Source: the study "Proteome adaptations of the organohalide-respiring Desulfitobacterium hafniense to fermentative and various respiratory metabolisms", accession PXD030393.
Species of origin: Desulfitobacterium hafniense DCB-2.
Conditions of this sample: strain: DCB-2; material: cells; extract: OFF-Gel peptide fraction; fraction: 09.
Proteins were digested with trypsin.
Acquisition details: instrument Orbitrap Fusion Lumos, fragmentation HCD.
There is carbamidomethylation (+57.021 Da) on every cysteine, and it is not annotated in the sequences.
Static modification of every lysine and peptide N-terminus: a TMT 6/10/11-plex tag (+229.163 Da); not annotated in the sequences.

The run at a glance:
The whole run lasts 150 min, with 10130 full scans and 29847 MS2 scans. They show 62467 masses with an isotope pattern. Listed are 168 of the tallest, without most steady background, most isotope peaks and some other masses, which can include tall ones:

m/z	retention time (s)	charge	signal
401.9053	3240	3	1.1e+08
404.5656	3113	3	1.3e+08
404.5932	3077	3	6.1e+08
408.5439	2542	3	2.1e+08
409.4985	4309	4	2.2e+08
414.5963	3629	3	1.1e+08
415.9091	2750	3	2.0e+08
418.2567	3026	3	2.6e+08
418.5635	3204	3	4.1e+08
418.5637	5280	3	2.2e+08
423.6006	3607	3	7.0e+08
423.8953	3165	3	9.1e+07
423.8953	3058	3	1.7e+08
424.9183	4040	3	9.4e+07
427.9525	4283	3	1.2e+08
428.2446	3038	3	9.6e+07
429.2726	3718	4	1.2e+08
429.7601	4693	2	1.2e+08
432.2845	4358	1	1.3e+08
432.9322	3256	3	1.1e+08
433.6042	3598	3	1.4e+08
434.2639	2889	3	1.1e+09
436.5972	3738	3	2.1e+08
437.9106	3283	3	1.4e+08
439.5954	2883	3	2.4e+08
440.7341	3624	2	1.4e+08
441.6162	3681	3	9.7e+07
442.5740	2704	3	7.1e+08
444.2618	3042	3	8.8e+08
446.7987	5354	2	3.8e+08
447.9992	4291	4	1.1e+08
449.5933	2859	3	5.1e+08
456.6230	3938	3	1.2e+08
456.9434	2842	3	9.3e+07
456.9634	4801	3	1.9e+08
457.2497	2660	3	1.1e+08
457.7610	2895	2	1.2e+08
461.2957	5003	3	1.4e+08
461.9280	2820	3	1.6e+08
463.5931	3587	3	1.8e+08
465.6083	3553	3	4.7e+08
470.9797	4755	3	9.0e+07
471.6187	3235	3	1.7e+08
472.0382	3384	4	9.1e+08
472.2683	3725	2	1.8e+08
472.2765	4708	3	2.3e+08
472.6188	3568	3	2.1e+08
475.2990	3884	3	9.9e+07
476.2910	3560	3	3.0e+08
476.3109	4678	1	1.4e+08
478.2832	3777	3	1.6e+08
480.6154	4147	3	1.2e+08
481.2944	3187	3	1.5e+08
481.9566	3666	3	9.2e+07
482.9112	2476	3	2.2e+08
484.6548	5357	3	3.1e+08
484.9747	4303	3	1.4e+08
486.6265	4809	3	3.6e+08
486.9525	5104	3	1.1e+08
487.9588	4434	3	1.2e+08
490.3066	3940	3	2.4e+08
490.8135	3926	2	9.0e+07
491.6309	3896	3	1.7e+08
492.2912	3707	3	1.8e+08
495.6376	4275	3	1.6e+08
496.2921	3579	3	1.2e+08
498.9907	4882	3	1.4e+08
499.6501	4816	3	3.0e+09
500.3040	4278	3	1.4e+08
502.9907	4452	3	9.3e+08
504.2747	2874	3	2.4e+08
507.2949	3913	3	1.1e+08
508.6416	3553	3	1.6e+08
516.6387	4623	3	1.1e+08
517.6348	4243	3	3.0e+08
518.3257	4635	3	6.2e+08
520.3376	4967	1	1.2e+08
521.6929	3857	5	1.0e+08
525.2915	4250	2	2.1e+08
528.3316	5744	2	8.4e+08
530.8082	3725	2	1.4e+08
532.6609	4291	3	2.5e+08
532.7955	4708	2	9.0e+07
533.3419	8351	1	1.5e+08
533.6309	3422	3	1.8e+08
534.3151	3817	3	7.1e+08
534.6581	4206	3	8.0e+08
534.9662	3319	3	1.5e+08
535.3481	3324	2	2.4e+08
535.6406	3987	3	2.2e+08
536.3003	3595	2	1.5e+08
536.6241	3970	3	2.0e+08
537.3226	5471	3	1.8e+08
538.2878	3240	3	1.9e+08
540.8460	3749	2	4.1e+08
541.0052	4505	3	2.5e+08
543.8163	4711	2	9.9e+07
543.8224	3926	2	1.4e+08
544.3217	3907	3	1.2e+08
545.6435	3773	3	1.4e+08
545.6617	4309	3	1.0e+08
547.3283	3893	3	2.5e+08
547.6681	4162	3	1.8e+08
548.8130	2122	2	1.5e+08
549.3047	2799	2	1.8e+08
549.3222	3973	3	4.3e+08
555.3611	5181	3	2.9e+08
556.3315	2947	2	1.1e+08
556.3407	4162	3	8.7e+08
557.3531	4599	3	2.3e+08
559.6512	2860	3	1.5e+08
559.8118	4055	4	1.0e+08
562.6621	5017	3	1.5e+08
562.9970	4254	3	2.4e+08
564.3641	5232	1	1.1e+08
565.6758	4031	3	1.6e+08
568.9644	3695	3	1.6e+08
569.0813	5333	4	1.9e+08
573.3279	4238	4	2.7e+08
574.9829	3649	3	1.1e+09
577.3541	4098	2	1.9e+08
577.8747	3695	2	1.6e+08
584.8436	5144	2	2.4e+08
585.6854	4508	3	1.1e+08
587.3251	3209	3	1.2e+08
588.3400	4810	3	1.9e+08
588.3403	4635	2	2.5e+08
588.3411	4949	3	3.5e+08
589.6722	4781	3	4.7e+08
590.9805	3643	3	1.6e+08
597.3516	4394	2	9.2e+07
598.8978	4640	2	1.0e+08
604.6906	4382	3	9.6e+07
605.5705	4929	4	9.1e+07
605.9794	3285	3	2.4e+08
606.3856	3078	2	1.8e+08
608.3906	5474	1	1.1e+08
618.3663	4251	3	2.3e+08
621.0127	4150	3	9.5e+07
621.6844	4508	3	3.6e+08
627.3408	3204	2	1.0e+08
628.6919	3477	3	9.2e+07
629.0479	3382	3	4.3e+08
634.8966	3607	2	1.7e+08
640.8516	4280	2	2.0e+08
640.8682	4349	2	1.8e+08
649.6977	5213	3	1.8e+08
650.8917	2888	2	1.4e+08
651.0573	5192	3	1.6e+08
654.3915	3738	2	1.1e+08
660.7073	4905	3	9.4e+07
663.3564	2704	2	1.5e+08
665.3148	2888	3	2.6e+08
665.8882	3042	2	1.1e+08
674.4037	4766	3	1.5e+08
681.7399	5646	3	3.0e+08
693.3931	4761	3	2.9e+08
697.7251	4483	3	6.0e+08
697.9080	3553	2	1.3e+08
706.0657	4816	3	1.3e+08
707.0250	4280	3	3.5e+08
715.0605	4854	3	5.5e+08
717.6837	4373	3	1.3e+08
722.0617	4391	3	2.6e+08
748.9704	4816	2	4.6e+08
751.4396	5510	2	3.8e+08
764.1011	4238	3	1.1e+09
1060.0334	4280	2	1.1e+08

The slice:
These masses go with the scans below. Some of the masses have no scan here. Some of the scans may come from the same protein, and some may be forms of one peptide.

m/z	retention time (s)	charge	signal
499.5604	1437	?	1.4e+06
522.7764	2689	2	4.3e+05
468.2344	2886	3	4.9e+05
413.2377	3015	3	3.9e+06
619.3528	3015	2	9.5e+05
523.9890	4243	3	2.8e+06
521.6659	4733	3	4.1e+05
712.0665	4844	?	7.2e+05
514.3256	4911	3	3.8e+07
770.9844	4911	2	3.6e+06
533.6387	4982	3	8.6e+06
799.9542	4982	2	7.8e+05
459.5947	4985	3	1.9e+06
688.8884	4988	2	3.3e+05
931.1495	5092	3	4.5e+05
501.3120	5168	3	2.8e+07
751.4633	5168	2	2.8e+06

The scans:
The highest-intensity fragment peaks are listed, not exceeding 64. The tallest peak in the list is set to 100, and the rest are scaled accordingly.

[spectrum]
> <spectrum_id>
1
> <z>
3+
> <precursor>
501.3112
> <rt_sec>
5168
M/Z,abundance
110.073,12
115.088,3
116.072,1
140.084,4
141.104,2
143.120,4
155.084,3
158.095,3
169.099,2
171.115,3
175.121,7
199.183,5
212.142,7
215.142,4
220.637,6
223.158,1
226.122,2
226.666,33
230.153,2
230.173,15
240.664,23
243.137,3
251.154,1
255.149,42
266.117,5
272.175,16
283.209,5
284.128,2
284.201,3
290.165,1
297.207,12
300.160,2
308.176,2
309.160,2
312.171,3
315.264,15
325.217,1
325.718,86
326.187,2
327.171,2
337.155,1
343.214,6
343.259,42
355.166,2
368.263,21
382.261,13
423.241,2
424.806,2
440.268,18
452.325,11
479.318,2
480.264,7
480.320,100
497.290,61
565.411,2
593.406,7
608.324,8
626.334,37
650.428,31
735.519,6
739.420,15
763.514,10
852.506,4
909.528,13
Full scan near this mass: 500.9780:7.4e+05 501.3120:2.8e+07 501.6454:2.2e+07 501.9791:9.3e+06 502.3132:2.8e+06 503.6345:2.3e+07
Peptide candidates:
* IHIGLIEGPAPR (0.99)
Fragment annotation:
ion	m/z
b2	480.32
b4^2	325.72
y5	497.29
b1	343.26
y2-NH3	255.15
y6	626.33
b4	650.43
b2^2	240.66
y4	440.27
y2	272.18
y7	739.42
a1	315.26
whole tag	230.17
b5^2	382.26
y9	909.53
Imm-H	110.07
b3^2	297.21
a2	452.33
b5	763.51
y6-H2O	608.32
b3	593.41
y1	175.12
y5-NH3	480.26
y3	343.21
y4^2	220.64
a5	735.52
int. EGP-H2O	266.12
y8	852.51
int. IG-CO	143.12
int. IE-CO	215.14
y1-NH3	158.10
int. IG	171.12
int. IE	243.14
int. GP	155.08
int. IGL	284.20
int. EGP	284.13
y4-NH3	423.24
a3	565.41
y3-NH3	326.19
int. GPA	226.12
int. EGPA	355.17
int. PA	169.10
int. PA-CO	141.10
int. HIG	308.18
int. IEG	300.16
int. HI	251.15
int. HI-CO	223.16

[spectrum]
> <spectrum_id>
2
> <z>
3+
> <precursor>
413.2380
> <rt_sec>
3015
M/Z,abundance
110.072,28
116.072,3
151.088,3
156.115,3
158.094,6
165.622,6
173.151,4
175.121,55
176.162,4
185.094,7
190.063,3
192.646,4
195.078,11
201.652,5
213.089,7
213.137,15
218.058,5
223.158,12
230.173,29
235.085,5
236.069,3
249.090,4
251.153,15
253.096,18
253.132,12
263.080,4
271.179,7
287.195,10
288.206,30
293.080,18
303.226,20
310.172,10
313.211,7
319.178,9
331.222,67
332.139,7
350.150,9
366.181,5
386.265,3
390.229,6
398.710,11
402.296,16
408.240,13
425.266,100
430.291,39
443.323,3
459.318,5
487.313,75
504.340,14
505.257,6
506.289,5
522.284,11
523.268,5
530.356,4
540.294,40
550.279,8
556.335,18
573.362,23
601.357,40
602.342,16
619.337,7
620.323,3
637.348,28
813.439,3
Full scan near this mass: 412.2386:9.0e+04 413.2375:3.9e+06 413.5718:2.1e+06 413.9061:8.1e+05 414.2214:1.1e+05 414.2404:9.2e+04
Peptide candidates:
* TVGNPDHLR (0.99)
Fragment annotation:
ion	m/z
y3	425.27
b3	487.31
b1	331.22
y1	175.12
y4	540.29
b4	601.36
b2	430.29
y2	288.21
whole tag	230.17
y5	637.35
Imm-H	110.07
a4	573.36
a1	303.23
int. DH	253.10
a2	402.30
int. HL	251.15
y3^2	213.14
y3-NH3	408.24
int. HL-CO	223.16
y4-H2O	522.28
y5-H2O^2	310.17
y5^2	319.18
int. PDH	350.15
y2-NH3	271.18
y5-H2O	619.34
int. PD-CO	185.09
int. PD	213.09
y1-NH3	158.09
a3	459.32
int. DHL	366.18
y4-NH3	523.27
y5-NH3	620.32
b6	813.44

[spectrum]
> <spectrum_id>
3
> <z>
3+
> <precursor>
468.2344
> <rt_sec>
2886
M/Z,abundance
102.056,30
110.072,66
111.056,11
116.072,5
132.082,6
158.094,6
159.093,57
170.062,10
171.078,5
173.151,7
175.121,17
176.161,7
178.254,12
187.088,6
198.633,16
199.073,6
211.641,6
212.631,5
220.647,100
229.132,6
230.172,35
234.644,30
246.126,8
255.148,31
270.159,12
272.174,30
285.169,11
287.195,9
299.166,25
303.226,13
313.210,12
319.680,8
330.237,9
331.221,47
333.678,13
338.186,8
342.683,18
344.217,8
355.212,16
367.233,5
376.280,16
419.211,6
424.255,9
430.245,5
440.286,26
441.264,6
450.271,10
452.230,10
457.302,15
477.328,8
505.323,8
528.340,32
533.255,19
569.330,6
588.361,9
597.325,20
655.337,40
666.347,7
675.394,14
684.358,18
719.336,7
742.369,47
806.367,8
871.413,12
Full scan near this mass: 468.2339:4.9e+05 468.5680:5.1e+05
Peptide candidates:
* THESWNM(ox)PR (0.99)
Fragment annotation:
ion	m/z
Imm-H	110.07
Imm-W	159.09
y6-CH4SO	742.37
b1	331.22
y5-CH4SO	655.34
whole tag	230.17
y2-NH3	255.15
b2^2	234.64
Imm-E	102.06
y2	272.17
a2	440.29
b3^2	299.17
b3	597.33
y4	533.26
b4^2	342.68
b4	684.36
y1	175.12
y3-CH4SO	355.21
a1	303.23
b4-H2O^2	333.68
y7-CH4SO	871.41
b2-H2O	450.27
y6	806.37
y5	719.34
b4-H2O	666.35
a3	569.33
y3	419.21
y1-NH3	158.09

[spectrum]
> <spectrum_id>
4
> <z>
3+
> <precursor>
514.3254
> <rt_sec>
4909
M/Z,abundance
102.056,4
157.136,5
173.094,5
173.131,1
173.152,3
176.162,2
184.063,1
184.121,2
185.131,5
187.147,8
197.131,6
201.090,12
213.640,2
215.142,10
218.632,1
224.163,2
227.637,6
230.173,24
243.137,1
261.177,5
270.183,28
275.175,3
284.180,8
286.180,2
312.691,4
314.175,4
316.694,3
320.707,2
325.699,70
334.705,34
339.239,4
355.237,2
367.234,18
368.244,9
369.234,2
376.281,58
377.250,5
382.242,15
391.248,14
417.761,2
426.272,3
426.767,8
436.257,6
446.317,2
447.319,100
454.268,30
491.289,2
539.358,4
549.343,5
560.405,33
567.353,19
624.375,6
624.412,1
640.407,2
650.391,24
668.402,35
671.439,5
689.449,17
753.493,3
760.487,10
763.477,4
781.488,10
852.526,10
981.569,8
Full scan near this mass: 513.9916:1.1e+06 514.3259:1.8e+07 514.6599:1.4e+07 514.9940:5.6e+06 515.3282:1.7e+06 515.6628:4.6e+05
Peptide candidates:
* HSITLAELAK (0.99)
Fragment annotation:
ion	m/z
y2	447.32
b4-H2O^2	325.70
y1	376.28
b4	668.40
b4^2	334.71
y3	560.41
b2	454.27
b4-H2O	650.39
whole tag	230.17
b3	567.35
b1	367.23
y4	689.45
b5-H2O^2	382.24
b5^2	391.25
int. AE	201.09
b5	781.49
y5	760.49
int. IT	215.14
b6	852.53
b6^2	426.77
int. IT-CO	187.15
b3^2	284.18
b7	981.57
b2-H2O	436.26
int. IT-H2O	197.13
b2^2	227.64
int. LA	185.13
int. AE-CO	173.09
int. LA-CO	157.14
b3-H2O	549.34
y4-H2O	671.44
a3	539.36
int. LAE	314.18
Imm-E	102.06
b5-H2O	763.48
a1	339.24
b3-H2O^2	275.18
a2	426.27
a5	753.49
a4	640.41
int. TLA	286.18
b6-H2O^2	417.76
y2^2	224.16
b7^2	491.29
b1^2	184.12
b2-H2O^2	218.63
int. EL	243.14

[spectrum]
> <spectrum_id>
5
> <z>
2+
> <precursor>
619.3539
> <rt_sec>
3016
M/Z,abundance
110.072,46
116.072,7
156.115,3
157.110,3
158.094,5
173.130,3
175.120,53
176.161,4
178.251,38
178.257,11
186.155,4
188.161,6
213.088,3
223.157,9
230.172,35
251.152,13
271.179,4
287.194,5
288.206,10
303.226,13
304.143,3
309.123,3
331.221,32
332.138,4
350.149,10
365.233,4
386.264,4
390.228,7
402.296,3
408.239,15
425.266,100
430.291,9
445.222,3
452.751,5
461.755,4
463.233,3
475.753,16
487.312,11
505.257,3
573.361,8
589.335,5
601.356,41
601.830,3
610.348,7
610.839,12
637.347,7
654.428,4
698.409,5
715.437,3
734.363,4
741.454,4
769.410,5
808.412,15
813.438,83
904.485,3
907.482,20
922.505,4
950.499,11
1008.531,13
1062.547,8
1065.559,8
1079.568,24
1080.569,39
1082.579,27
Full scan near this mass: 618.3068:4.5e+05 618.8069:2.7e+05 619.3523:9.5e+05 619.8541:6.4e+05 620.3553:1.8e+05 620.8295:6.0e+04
Same neutral mass as scan 2, at another charge and at about the same time. Recurring here: scan 2's b2, b3, b4, b6, y1, y2, y3 and y5.
Peptide candidates:
* TVGNPDHLR (0.99)
Fragment annotation:
ion	m/z
y3	425.27
b6	813.44
y1	175.12
Imm-H	110.07
b4	601.36
whole tag	230.17
b1	331.22
y8	907.48
b7^2	475.75
y3-NH3	408.24
y7	808.41
a1	303.23
int. HL	251.15
precursor-NH3^2	610.84
b7	950.50
b3	487.31
int. PDH	350.15
y2	288.21
b2	430.29
int. HL-CO	223.16
a4	573.36
y5	637.35
precursor-H2O^2	610.35
y1-NH3	158.09
b5	698.41
a7	922.51
y6-NH3	734.36
y2-NH3	271.18
y1-H2O	157.11
a2	402.30
int. PDHL	463.23
int. PD	213.09

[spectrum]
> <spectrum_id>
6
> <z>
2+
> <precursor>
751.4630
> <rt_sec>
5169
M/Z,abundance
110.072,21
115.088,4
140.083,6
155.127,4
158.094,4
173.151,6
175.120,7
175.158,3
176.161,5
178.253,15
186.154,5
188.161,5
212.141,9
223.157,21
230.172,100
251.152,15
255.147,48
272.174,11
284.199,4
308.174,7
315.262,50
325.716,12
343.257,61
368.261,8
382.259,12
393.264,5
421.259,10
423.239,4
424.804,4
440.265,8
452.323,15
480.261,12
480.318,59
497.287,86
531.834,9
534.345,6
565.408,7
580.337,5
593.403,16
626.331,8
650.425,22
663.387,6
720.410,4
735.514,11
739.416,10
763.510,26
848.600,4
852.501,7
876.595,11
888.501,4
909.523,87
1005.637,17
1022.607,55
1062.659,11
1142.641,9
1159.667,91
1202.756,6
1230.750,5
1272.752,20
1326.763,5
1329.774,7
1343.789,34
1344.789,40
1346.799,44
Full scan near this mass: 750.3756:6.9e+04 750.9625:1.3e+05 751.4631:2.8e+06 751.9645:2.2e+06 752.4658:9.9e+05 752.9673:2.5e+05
The same neutral mass as scan 1, at another charge and at about the same time. The peaks in common include scan 1's y1, y2, y4, y5, y6, y7, y8 and y9.
Peptide candidates:
* IHIGLIEGPAPR (0.99)
Fragment annotation:
ion	m/z
whole tag	230.17
y11	1159.67
y9	909.52
y5	497.29
b1	343.26
b2	480.32
y10	1022.61
a1	315.26
y2-NH3	255.15
b5	763.51
b4	650.43
int. HI-CO	223.16
Imm-H	110.07
b7	1005.64
b3	593.40
int. HI	251.15
a2	452.32
y5-NH3	480.26
b6	876.60
y2	272.17
a5	735.51
b8	1062.66
y7	739.42
int. HIGL	421.26
y11-NH3	1142.64
b8^2	531.83
y6	626.33
y4	440.27
y1	175.12
int. HIG	308.17
y8	852.50
a3	565.41
a10	1202.76
b10	1230.75
y11^2	580.34
int. IGL	284.20
y4-NH3	423.24
a6	848.60
y1-NH3	158.09

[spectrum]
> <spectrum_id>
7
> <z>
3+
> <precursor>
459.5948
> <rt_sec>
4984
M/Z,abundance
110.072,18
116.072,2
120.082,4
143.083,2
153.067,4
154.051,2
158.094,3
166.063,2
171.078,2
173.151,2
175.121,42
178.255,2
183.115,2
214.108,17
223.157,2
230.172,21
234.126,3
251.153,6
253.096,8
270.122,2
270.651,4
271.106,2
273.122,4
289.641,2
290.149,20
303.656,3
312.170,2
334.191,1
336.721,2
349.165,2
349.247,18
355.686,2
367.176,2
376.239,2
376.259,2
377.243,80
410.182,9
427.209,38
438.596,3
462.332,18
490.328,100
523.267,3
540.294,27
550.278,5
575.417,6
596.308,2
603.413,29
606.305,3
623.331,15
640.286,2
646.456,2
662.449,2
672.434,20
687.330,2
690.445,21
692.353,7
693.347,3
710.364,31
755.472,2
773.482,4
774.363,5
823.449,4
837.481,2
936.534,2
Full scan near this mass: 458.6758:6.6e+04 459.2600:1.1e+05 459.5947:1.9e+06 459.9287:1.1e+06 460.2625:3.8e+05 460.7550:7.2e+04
Peptide candidates:
* FLISM(ox)LHDR (0.99)
Fragment annotation:
ion	m/z
b2	490.33
b1	377.24
y1	175.12
y3	427.21
y6-CH4SO	710.36
b3	603.41
y4	540.29
b4	690.45
whole tag	230.17
b4-H2O	672.43
y2	290.15
Imm-H	110.07
a2	462.33
a1	349.25
y3^2	214.11
y5-CH4SO	623.33
y3-NH3	410.18
int. HD	253.10
int. LH	251.15
a3	575.42
y6	774.36
b5-CH4SO	773.48
y7-CH4SO	823.45
y4^2	270.65
y2-NH3	273.12
Imm-F	120.08
y1-NH3	158.09
y4-NH3	523.27
a4	662.45
y8-CH4SO	936.53
b5	837.48
y5	687.33
int. LH-CO	223.16

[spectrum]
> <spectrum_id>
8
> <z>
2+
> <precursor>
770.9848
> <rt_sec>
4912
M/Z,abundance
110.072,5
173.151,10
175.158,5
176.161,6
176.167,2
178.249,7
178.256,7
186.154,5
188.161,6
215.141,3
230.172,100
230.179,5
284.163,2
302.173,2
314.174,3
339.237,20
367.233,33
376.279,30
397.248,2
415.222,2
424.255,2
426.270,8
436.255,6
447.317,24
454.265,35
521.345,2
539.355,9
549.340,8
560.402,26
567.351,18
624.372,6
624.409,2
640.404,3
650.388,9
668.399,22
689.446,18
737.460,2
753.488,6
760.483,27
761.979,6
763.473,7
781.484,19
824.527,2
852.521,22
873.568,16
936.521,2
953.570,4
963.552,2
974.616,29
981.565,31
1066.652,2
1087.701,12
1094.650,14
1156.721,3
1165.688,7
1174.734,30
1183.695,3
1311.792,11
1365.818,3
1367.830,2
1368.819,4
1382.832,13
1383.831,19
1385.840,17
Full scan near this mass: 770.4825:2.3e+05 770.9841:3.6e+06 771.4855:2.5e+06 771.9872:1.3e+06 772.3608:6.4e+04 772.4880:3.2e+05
Same neutral mass as scan 4, at another charge and at about the same time. Recurring here: scan 4's b5, b6, b7, y1, y2, y3, y4 and y5.
Peptide candidates:
* HSITLAELAK (0.99)
Fragment annotation:
ion	m/z
whole tag	230.17
b2	454.27
b1	367.23
b7	981.57
y1	376.28
y9	1174.73
y7	974.62
y5	760.48
y3	560.40
y2	447.32
b4	668.40
b6	852.52
a1	339.24
b5	781.48
b3	567.35
y4	689.45
y6	873.57
b8	1094.65
y8	1087.70
b4-H2O	650.39
a3	539.36
a2	426.27
b3-H2O	549.34
b9	1165.69
b5-H2O	763.47
a5	753.49
precursor-H2O^2	761.98
b2-H2O	436.26
Imm-H	110.07
a7	953.57
y9-H2O	1156.72
a4	640.40
int. IT	215.14
int. LAE	314.17
a8	1066.65
int. TLAE	415.22
int. SIT-H2O	284.16
int. SIT	302.17
a6	824.53
b7-H2O	963.55

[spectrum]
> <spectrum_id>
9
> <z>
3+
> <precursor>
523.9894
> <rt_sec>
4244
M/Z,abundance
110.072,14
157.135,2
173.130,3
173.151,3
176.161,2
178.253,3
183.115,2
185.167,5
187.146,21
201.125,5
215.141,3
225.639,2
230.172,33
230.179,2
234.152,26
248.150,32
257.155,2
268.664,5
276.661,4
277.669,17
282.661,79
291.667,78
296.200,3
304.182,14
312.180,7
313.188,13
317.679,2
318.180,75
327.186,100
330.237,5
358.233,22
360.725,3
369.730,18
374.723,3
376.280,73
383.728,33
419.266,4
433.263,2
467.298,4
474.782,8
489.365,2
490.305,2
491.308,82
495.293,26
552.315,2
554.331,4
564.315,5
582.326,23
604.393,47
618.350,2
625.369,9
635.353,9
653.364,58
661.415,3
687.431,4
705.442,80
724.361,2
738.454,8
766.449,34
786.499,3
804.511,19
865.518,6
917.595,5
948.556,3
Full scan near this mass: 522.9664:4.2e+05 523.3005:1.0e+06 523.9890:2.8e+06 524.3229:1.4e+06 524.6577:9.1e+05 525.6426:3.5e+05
Peptide candidates:
* QHSALVTLDK (0.99)
Fragment annotation:
ion	m/z
b4^2	327.19
y2	491.31
y4	705.44
b3-H2O^2	282.66
b3^2	291.67
b4-H2O^2	318.18
y1	376.28
b4	653.36
y3	604.39
b5	766.45
whole tag	230.17
b5^2	383.73
b2^2	248.15
b2	495.29
b3	582.33
b1	358.23
int. TL-CO	187.15
y5	804.51
Imm-H	110.07
b4-H2O	635.35
a4	625.37
a5	738.45
b7-H2O^2	474.78
b6	865.52
b3-H2O	564.32
int. VT	201.13
a1	330.24
y6	917.60
a2	467.30
y4-H2O	687.43
a3	554.33
int. VT-CO	173.13
b5-H2O^2	374.72
int. TL	215.14
b7-H2O	948.56
y5-H2O	786.50
b6^2	433.26
int. VT-H2O	183.12

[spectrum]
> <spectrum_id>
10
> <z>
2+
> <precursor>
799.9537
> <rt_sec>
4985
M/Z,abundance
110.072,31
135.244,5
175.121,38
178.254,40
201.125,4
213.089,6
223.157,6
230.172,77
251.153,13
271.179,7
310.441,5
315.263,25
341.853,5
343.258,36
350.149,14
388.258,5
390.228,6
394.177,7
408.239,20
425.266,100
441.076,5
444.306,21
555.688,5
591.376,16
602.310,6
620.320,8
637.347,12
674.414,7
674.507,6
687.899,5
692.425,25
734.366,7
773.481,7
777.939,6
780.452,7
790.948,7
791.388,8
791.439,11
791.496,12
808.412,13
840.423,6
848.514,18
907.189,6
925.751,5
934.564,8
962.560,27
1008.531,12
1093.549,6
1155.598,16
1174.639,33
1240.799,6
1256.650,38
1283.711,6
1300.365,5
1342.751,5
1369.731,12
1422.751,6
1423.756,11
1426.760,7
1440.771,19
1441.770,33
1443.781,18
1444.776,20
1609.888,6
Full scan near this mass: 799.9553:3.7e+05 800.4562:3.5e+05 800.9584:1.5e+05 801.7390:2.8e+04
Relative to scan 5, this peptide measures about 361.20 Da heavier. Shared peaks include scan 5's y1, y3, y5 and y7. Shifted by that mass: that scan's b1 to 692.43 (b4 here), b2 to 791.50 (b5 here), b3 to 848.51 (b6 here), b4 to 962.56 (b7 here), b6 to 1174.64 (b9 here).
Peptide candidates:
* LTFTVGNPDHLR (0.99)
Fragment annotation:
ion	m/z
y3	425.27
whole tag	230.17
y1	175.12
y11	1256.65
b1	343.26
b9	1174.64
Imm-H	110.07
b7	962.56
b4	692.43
a1	315.26
b2	444.31
y3-NH3	408.24
b6	848.51
y10	1155.60
b3	591.38
int. PDH	350.15
y7	808.41
int. HL	251.15
b5	791.50
y9	1008.53
y5	637.35
precursor-NH3^2	791.44
a7	934.56
y5-NH3	620.32
y7-NH3	791.39
b5-H2O	773.48
y6-NH3	734.37
b4-H2O	674.41
precursor-H2O^2	790.95
y2-NH3	271.18
int. PD	213.09
int. HL-CO	223.16
int. TV	201.13

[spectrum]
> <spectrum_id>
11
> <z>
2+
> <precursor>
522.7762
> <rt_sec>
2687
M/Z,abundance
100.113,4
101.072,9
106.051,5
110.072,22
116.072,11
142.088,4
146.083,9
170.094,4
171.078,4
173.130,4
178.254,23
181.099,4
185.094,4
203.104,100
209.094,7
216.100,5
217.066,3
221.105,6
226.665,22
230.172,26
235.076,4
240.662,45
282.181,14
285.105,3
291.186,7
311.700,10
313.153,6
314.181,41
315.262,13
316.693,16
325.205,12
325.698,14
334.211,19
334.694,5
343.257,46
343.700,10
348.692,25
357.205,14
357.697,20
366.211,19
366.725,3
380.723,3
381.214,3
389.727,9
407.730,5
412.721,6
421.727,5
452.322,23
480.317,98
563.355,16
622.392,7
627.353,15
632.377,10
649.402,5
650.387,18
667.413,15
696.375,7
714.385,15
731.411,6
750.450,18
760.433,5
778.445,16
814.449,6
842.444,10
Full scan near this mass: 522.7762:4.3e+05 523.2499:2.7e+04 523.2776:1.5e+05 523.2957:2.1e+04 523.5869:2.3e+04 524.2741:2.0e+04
Peptide candidates:
* LHM(ox)SQPS (0.99)
Fragment annotation:
ion	m/z
y2	203.10
b2	480.32
b1	343.26
whole tag	230.17
b4-H2O^2	348.69
a2	452.32
Imm-H	110.07
b4^2	357.70
b4-CH4SO	650.39
b5-CH4SO	778.45
b3-CH4SO	563.36
b4	714.39
b3	627.35
a1	315.26
b5	842.44
Imm-Q	101.07
b4-H2O	696.38
a5	814.45
b5-H2O^2	412.72
y3-H2O	313.15
y1	106.05
b5^2	421.73
int. SQ	216.10
int. M(ox)S	235.08
y2-H2O	185.09
int. HM(ox)	285.11
int. M(ox)S-H2O	217.07

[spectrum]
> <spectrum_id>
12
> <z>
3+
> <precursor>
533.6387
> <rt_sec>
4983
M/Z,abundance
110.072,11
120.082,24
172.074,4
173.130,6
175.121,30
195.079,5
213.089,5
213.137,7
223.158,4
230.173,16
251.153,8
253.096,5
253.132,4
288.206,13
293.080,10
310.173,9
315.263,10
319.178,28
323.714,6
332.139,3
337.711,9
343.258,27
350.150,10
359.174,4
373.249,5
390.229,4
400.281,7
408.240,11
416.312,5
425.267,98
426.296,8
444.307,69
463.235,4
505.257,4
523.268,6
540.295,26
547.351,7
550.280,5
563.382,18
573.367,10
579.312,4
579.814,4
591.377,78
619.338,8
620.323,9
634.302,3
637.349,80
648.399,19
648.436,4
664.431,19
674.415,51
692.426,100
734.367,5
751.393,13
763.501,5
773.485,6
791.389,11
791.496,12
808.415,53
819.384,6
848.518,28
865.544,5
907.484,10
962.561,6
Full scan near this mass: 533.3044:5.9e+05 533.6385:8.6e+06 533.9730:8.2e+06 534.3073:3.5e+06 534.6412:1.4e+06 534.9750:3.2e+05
Same neutral mass as scan 10, in a different charge state and at about the same time. Recurring here: scan 10's b4, b5, b6, b7, y1, y3, y5 and y7.
Peptide candidates:
* LTFTVGNPDHLR (0.99)
Fragment annotation:
ion	m/z
b4	692.43
y3	425.27
y5	637.35
b3	591.38
b2	444.31
y7	808.42
b4-H2O	674.42
y1	175.12
b6	848.52
y5^2	319.18
b1	343.26
y4	540.30
Imm-F	120.08
a4	664.43
a3	563.38
whole tag	230.17
y2	288.21
y6	751.39
b5	791.50
y3-NH3	408.24
y7-NH3	791.39
Imm-H	110.07
int. PDH	350.15
b3-H2O	573.37
y8	907.48
a1	315.26
y5-NH3	620.32
y5-H2O^2	310.17
b2-H2O	426.30
y5-H2O	619.34
int. HL	251.15
y3^2	213.14
b7	962.56
y4-NH3	523.27
b5-H2O	773.49
a5	763.50
y6-NH3	734.37
int. DH	253.10
int. PD	213.09
a2	416.31
int. PDHL	463.24
int. HL-CO	223.16
int. GN	172.07

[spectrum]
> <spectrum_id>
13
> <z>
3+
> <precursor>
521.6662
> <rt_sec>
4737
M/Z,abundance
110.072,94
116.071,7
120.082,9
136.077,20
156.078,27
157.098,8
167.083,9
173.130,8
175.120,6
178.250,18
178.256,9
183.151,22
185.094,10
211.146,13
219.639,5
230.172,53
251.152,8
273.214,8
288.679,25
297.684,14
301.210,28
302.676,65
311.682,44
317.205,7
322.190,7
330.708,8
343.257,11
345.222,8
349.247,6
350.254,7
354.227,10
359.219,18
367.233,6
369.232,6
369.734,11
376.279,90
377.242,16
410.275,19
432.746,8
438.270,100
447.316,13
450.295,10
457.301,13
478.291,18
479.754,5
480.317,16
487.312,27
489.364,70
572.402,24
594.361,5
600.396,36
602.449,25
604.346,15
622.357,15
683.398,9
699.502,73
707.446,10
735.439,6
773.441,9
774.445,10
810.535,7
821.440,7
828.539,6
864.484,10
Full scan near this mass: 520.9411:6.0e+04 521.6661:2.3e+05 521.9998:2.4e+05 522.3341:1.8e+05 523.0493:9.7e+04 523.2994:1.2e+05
Peptide candidates:
* AHPSIEPLIK (0.99)
Fragment annotation:
ion	m/z
b2	438.27
Imm-H	110.07
y1	376.28
y4	699.50
y2	489.36
b4-H2O^2	302.68
whole tag	230.17
b4^2	311.68
b1	301.21
y3	602.45
int. PL-CO	183.15
a2	410.28
b5-H2O^2	359.22
b4-H2O	604.35
b4	622.36
int. PL	211.15
b6	864.48
a5	707.45
int. PS	185.09
int. PS-H2O	167.08
b6^2	432.75
int. PS-CO	157.10
a1	273.21
y4^2	350.25
y5-H2O	810.54
y5	828.54
b5	735.44
b2^2	219.64
b9^2	594.36

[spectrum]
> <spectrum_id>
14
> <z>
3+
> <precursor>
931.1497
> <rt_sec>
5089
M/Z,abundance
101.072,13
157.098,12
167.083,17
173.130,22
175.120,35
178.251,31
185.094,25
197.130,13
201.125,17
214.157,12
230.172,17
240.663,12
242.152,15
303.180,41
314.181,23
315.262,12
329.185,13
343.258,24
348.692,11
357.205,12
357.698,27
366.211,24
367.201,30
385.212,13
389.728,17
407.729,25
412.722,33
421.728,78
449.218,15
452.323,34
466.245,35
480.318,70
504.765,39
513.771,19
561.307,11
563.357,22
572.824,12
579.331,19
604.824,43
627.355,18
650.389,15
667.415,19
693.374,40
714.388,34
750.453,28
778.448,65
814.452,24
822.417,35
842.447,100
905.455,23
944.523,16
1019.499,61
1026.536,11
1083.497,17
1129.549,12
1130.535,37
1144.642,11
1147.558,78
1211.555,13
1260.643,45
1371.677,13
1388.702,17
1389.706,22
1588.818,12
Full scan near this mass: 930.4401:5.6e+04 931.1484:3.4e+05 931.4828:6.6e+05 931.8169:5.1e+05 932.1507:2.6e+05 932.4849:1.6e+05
Compared with scan 11, this peptide measures about 1746.89 Da heavier. The peaks in common include that scan's b1, b2, b3, b4, b4^2, b5 and b5^2.
Peptide candidates:
* LHM(ox)SQPSISLQIQNM(ox)ENLYGAR (0.99)
Fragment annotation:
ion	m/z
b5	842.45
b5^2	421.73
y20-H2O^2	1147.56
b2	480.32
b5-CH4SO	778.45
y9-CH4SO	1019.50
y11-CH4SO	1260.64
b9-H2O^2	604.82
y3	303.18
y6	693.37
b7-H2O^2	504.77
y4	466.25
y1	175.12
y7	822.42
a2	452.32
b4	714.39
b5-H2O^2	412.72
b4^2	357.70
int. PS	185.09
a5	814.45
b1	343.26
y8-CH4SO	905.46
b3^2	314.18
int. SI-CO	173.13
y12-CH4SO iso1	1389.71
b3-CH4SO	563.36
y5	579.33
b7^2	513.77
b3	627.36
y12-CH4SO	1388.70
whole tag	230.17
int. PS-H2O	167.08
y9	1083.50
int. SI	201.13
y4-NH3	449.22
int. LQ	242.15
b4-CH4SO	650.39
Imm-Q	101.07
y10	1211.56
int. SLQ	329.19
int. PSIS	385.21
int. PS-CO	157.10
y14-CH4SO	1588.82
a1	315.26
int. LQ-CO	214.16
b2^2	240.66
b4-H2O^2	348.69
b7	1026.54
b8-H2O^2	561.31

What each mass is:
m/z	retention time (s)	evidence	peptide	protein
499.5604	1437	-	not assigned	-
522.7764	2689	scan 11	LHM(ox)SQPS	Transcriptional regulator, LysR family (B8G0R2)
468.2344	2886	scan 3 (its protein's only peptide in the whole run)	THESWNM(ox)PR	DUF4276 family protein (B8FZ90) (rests on one peptide)
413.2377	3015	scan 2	TVGNPDHLR	Peptidase M28 (B8FTW6)
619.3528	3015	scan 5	TVGNPDHLR	Peptidase M28 (B8FTW6)
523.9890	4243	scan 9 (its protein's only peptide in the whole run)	QHSALVTLDK	Helicase (B8FR88) (rests on one peptide)
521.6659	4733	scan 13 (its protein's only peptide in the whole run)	AHPSIEPLIK	Electron-transferring-flavoprotein dehydrogenase (B8G0W1) (rests on one peptide)
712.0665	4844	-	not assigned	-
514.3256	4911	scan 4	HSITLAELAK	Transcriptional regulator, LysR family (B8G0R2)
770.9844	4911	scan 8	HSITLAELAK	Transcriptional regulator, LysR family (B8G0R2)
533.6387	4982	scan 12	LTFTVGNPDHLR	Peptidase M28 (B8FTW6)
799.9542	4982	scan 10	LTFTVGNPDHLR	Peptidase M28 (B8FTW6)
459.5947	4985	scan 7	FLISM(ox)LHDR	Transcriptional regulator, LysR family (B8G0R2)
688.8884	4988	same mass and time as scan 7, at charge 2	FLISM(ox)LHDR	Transcriptional regulator, LysR family (B8G0R2)
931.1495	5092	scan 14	LHM(ox)SQPSISLQIQNM(ox)ENLYGAR	Transcriptional regulator, LysR family (B8G0R2)
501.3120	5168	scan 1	IHIGLIEGPAPR	Transcriptional regulator, LysR family (B8G0R2)
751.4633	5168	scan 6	IHIGLIEGPAPR	Transcriptional regulator, LysR family (B8G0R2)

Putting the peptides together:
- Scans 1, 4, 6, 7, 8, 11 and 14: 5 peptides of Transcriptional regulator, LysR family (Dhaf_0263, B8G0R2). These scans cover residues 25-46, 141-152, 180-189 and 288-296 of its 322 residues.
- Scans 2, 5, 10 and 12: 2 peptides of Peptidase M28 (Dhaf_4201, B8FTW6). These scans cover residues 132-143 of its 346 residues.